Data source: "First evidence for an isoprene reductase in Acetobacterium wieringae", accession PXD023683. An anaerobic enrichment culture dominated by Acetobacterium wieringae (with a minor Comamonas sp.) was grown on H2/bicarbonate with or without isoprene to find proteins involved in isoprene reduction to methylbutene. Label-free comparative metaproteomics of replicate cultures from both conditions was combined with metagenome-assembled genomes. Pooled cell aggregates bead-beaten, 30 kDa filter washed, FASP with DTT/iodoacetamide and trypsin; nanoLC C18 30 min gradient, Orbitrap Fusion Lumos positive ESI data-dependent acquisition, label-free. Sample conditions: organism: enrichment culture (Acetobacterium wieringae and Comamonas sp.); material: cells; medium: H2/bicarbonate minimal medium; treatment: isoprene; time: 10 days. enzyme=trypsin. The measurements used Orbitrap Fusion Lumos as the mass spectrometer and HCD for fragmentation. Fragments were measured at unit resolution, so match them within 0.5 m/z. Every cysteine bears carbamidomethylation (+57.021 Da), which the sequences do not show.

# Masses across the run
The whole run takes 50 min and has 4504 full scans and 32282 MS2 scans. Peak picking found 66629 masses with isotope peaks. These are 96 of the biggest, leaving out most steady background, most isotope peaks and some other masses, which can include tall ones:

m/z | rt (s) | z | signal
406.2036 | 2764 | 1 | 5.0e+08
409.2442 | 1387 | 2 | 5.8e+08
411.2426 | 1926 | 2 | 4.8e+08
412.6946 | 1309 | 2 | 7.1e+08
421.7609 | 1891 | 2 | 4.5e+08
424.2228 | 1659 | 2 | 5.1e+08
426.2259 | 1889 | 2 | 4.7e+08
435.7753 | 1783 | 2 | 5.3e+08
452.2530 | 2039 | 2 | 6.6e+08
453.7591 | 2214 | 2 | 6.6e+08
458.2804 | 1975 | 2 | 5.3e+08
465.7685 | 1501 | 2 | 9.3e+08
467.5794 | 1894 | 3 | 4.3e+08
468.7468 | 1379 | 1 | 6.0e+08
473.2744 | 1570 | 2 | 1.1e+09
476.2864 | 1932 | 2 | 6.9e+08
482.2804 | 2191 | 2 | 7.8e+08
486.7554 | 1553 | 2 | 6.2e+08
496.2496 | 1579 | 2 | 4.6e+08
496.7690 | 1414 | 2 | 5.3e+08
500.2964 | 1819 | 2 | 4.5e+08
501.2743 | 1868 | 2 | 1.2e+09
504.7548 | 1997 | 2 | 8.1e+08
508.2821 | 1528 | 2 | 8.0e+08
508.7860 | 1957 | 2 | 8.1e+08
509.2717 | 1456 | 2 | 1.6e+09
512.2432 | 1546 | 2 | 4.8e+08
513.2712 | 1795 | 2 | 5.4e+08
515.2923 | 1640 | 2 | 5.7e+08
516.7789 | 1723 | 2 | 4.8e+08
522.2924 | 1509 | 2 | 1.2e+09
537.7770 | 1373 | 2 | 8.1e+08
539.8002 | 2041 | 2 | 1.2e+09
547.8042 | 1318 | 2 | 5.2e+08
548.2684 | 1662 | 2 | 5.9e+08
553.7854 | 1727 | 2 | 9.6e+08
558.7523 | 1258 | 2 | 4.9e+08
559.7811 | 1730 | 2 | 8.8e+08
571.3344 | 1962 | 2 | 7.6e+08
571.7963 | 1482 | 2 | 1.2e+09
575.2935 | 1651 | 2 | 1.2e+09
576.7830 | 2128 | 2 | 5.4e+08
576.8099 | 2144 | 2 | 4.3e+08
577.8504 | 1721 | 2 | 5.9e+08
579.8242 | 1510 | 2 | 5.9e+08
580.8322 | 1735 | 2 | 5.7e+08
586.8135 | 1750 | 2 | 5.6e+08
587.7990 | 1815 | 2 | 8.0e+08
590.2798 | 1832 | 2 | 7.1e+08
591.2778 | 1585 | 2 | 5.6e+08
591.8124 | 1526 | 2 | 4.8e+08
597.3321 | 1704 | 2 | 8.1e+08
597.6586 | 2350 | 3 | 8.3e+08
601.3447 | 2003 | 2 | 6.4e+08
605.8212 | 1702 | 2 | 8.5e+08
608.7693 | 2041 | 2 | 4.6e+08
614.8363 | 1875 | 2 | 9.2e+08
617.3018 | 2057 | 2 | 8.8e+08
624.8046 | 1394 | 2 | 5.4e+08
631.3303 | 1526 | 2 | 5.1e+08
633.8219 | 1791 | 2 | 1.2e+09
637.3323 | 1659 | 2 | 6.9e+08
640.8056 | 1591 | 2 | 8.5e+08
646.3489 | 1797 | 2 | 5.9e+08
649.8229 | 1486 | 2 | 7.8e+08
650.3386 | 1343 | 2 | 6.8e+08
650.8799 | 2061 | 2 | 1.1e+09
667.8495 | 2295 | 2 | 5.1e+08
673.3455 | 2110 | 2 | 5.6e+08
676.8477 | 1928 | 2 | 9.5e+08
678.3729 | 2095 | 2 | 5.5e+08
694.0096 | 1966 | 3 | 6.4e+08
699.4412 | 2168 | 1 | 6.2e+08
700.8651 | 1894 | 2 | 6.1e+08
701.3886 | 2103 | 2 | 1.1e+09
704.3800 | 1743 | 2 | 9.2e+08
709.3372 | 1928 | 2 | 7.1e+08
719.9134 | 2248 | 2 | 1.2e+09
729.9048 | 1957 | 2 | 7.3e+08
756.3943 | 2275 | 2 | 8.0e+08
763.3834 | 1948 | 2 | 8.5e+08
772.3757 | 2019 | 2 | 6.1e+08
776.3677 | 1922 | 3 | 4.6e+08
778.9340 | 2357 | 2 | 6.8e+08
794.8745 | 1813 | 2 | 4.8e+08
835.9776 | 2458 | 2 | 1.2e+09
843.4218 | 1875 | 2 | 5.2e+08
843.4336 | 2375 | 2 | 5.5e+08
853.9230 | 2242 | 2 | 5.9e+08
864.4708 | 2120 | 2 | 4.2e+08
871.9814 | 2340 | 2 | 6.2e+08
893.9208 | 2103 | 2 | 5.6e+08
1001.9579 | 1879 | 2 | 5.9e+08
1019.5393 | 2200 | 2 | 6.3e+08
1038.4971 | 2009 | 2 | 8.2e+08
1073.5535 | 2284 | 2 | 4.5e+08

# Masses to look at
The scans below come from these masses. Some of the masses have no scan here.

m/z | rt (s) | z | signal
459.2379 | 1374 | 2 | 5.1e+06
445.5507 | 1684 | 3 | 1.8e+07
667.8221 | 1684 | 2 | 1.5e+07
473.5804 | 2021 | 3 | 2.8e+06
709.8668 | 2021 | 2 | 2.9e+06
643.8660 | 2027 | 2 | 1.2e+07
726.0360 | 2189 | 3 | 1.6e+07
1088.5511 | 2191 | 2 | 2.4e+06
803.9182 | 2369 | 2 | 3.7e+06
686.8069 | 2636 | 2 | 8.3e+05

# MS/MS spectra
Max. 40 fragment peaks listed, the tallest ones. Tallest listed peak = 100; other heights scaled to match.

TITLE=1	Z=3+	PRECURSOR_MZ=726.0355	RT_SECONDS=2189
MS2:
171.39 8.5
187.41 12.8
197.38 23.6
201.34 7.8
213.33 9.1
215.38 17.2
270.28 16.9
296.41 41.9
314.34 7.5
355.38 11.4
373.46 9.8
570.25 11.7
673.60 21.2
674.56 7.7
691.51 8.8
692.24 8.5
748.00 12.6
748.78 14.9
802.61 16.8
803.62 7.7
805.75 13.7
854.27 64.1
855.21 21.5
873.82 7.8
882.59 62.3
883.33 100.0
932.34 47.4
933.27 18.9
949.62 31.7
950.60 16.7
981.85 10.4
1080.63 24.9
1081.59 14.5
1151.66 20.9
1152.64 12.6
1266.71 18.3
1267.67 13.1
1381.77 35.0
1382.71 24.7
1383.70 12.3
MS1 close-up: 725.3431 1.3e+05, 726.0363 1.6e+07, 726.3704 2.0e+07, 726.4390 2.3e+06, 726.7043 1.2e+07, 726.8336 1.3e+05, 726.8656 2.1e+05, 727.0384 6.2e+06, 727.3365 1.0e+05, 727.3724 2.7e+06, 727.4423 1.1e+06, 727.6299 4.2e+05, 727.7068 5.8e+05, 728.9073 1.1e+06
Assignment: ITVVGPDIDDAMFEGKDVVR - almost certain, 99%
Annotated peaks:
y3++	187.41
b2	215.38
b3	314.34
y3-H2O	355.38
y3	373.46
y6	673.60
y6 M+1	674.56
y12++	691.51
y13++	748.00
y7	802.61
y7 M+1	803.62
y14++	805.75
y15++	854.27
y16++	882.59
y17++	932.34
y8	949.62
y8 M+1	950.60
y18++	981.85
y9	1080.63
y9 M+1	1081.59
y10	1151.66
y10 M+1	1152.64
y11	1266.71
y11 M+1	1267.67
y12	1381.77
y12 M+1	1382.71

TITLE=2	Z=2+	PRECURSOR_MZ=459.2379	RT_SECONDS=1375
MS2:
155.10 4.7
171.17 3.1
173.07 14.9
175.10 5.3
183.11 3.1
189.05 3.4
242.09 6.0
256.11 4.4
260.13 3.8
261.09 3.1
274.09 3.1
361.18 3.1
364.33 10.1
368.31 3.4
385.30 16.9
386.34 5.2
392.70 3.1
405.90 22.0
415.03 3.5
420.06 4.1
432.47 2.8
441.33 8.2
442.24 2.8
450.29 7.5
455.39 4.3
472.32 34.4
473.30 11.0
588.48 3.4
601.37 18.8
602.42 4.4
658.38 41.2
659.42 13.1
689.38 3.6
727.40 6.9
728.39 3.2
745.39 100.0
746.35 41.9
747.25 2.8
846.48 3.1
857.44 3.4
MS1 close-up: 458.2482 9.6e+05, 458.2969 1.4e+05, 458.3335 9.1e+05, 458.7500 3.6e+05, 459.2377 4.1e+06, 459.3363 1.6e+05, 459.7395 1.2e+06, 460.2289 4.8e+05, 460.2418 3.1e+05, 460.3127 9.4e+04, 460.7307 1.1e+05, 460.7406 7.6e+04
Assignment: ATSGESPIR - almost certain, 99%
Annotated peaks:
b2-H2O	155.10
b2	173.07
y1	175.10
b3-H2O	242.09
b3	260.13
y7-H2O++	364.33
y3-NH3	368.31
y3	385.30
y3 M+1	386.34
prec-H2O++	450.29
y4	472.32
y4 M+1	473.30
y5	601.37
y5 M+1	602.42
y6	658.38
y6 M+1	659.42
y7-H2O	727.40
y7	745.39
y7 M+1	746.35
y8	846.48

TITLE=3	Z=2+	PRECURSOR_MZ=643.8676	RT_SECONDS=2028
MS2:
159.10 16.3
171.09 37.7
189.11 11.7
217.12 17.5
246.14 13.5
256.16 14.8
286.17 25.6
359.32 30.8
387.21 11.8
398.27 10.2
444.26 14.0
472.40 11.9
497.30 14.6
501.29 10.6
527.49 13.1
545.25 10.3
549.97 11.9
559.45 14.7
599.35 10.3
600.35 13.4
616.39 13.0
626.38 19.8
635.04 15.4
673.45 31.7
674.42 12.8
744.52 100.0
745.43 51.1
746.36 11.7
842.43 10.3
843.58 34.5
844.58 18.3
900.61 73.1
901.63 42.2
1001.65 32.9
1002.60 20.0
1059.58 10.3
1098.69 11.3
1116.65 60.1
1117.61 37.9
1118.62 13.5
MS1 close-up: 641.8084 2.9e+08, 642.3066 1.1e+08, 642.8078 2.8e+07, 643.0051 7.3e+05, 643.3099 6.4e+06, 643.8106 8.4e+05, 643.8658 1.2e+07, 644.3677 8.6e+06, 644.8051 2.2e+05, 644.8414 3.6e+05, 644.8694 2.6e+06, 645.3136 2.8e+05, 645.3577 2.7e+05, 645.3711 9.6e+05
Assignment: GIDTGVANSILVK - almost certain, 99%
Annotated peaks:
b2	171.09
y2	246.14
b3	286.17
y3	359.32
b4	387.21
b5	444.26
y4	472.40
y10++	501.29
y11-H2O++	549.97
y5	559.45
prec-H2O++	635.04
y6	673.45
y6 M+1	674.42
y7	744.52
y7 M+1	745.43
y8	843.58
y8 M+1	844.58
y9	900.61
y9 M+1	901.63
y10	1001.65
y10 M+1	1002.60
y11-H2O	1098.69
y11	1116.65
y11 M+1	1117.61

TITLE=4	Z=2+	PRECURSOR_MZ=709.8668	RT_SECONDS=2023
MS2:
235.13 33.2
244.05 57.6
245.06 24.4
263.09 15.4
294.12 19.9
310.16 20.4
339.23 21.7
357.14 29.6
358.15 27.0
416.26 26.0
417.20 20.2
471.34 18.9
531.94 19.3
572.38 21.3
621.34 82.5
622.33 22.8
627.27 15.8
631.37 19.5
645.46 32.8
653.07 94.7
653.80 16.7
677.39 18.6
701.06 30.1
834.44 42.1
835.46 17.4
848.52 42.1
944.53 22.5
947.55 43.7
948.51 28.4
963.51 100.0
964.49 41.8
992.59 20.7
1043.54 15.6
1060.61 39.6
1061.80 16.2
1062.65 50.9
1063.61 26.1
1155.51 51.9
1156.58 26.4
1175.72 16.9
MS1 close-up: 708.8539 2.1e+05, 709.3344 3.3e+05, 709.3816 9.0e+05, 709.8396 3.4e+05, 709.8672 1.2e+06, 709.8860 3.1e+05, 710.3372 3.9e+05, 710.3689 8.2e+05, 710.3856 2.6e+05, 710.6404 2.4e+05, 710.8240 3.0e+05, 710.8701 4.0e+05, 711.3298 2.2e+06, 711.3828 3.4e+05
Assignment: ENLVDYLRPDGK - almost certain, 99%
Annotated peaks:
b2	244.05
b3-H2O	339.23
b3	357.14
y4	416.26
y9++	531.94
y5	572.38
y11++	645.46
prec-H2O++	701.06
y7	848.52
y8	963.51
y8 M+1	964.49
y9	1062.65
y9 M+1	1063.61
y10	1175.72

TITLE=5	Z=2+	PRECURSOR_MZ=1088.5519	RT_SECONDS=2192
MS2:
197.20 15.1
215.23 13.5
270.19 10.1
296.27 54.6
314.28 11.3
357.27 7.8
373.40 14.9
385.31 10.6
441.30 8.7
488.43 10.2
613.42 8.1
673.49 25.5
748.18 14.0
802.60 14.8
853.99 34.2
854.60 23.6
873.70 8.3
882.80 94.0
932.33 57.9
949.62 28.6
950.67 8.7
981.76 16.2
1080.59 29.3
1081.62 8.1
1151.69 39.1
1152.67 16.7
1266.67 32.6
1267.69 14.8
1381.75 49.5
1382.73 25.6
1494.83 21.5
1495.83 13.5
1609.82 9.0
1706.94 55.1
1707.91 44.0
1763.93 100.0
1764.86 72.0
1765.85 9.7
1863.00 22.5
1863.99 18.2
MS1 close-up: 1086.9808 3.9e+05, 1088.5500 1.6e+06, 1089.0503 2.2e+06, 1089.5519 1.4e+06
Same neutral mass as scan 1, at another charge and at about the same time. The peaks in common include that scan's y10, y11, y12, y13++, y15++, y16++, y17++ and y18++.
Assignment: ITVVGPDIDDAMFEGKDVVR - almost certain, 99%
Annotated peaks:
b2-H2O	197.20
b2	215.23
b3-H2O	296.27
b3	314.28
y3	373.40
a4	385.31
y4	488.43
y6	673.49
y13++	748.18
y7	802.60
y15++	853.99
y16-H2O++	873.70
y16++	882.80
y17++	932.33
y8	949.62
y8 M+1	950.67
y18++	981.76
y9	1080.59
y9 M+1	1081.62
y10	1151.69
y10 M+1	1152.67
y11	1266.67
y11 M+1	1267.69
y12	1381.75
y12 M+1	1382.73
y13	1494.83
y13 M+1	1495.83
y14	1609.82
y15	1706.94
y15 M+1	1707.91
y16	1763.93
y16 M+1	1764.86
y17	1863.00
y17 M+1	1863.99

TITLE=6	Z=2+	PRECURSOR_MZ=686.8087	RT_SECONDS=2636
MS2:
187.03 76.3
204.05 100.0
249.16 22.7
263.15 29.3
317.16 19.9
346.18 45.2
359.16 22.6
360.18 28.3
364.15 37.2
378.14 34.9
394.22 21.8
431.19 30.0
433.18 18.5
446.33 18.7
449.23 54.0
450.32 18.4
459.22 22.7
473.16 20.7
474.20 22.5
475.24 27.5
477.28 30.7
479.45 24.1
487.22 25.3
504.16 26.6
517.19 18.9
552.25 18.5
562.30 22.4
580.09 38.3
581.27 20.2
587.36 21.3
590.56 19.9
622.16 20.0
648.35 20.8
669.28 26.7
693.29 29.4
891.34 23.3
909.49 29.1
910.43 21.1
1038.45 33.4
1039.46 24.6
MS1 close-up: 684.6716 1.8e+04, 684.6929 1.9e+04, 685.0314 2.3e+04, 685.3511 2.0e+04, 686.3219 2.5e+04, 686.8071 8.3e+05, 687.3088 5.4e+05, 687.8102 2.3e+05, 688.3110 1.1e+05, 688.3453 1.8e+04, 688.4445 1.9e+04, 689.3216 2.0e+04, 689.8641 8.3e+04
Assignment: ADFDMLDTFIAN - almost certain, 99%
Annotated peaks:
b2	187.03
y2	204.05
y3	317.16
b4-H2O	431.19
b4	449.23
b4 M+1	450.32
a5	552.25
b5-H2O	562.30
b5	580.09
b6	693.29
b8-H2O	891.34
b8	909.49
b8 M+1	910.43
b9-H2O	1038.45
y9	1039.46

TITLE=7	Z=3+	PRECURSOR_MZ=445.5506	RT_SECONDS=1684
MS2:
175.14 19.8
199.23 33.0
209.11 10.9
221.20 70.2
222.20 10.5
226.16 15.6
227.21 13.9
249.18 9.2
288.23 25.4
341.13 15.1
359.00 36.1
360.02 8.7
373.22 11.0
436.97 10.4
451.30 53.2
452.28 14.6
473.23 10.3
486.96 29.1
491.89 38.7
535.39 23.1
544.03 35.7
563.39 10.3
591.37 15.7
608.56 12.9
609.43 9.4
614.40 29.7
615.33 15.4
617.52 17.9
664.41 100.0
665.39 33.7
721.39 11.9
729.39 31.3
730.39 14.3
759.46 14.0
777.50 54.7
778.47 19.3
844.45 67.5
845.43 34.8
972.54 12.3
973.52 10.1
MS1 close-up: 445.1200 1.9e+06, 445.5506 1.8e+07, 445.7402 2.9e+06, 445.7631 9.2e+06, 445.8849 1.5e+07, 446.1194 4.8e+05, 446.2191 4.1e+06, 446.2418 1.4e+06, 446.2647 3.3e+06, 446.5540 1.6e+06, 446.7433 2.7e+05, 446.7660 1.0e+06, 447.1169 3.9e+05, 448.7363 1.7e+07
Assignment: TFNKDDYYIR - almost certain, 99%
Annotated peaks:
y1	175.14
a2	221.20
y3++	226.16
b2	249.18
y2	288.23
y3	451.30
y3 M+1	452.28
b4-H2O	473.23
y7++	486.96
y8++	544.03
y9-H2O++	608.56
y4	614.40
y4 M+1	615.33
y9++	617.52
b6	721.39
y5	729.39
y5 M+1	730.39
y6	844.45
y6 M+1	845.43
y7	972.54

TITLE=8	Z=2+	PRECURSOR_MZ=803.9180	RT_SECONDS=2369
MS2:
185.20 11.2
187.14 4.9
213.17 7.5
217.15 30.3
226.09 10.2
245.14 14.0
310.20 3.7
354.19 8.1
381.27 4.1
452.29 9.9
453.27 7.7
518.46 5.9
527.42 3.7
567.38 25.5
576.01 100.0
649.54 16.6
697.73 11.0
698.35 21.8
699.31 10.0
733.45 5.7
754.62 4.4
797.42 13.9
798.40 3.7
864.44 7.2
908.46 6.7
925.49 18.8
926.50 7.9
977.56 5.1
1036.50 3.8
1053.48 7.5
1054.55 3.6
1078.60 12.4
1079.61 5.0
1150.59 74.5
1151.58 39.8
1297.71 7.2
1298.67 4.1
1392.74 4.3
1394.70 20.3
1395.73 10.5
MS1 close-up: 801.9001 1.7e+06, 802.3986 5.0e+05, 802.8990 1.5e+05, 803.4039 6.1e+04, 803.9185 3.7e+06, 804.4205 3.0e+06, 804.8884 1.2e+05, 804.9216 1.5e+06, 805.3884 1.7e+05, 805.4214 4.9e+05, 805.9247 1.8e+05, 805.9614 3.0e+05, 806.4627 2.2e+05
Assignment: VLPFPQQVMDASFK - almost certain, 99%
Annotated peaks:
a2	185.20
b2	213.17
b3	310.20
y3	381.27
y4	452.29
y9-H2O++	518.46
y9++	527.42
y5	567.38
y10++	576.01
y11++	649.54
y12++	697.73
y6	698.35
y6 M+1	699.31
y13++	754.62
y7	797.42
y7 M+1	798.40
y8-NH3	908.46
y8	925.49
y8 M+1	926.50
y9-NH3	1036.50
y9	1053.48
y9 M+1	1054.55
y10	1150.59
y10 M+1	1151.58
y11	1297.71
y11 M+1	1298.67
y12	1394.70
y12 M+1	1395.73

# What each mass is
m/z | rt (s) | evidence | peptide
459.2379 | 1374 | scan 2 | ATSGESPIR
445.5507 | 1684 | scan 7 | TFNKDDYYIR
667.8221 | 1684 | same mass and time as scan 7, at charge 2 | TFNKDDYYIR
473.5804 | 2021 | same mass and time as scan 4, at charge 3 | ENLVDYLRPDGK
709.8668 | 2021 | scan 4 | ENLVDYLRPDGK
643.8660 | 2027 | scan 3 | GIDTGVANSILVK
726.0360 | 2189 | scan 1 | ITVVGPDIDDAMFEGKDVVR
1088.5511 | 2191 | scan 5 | ITVVGPDIDDAMFEGKDVVR
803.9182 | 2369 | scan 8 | VLPFPQQVMDASFK
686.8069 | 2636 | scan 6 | ADFDMLDTFIAN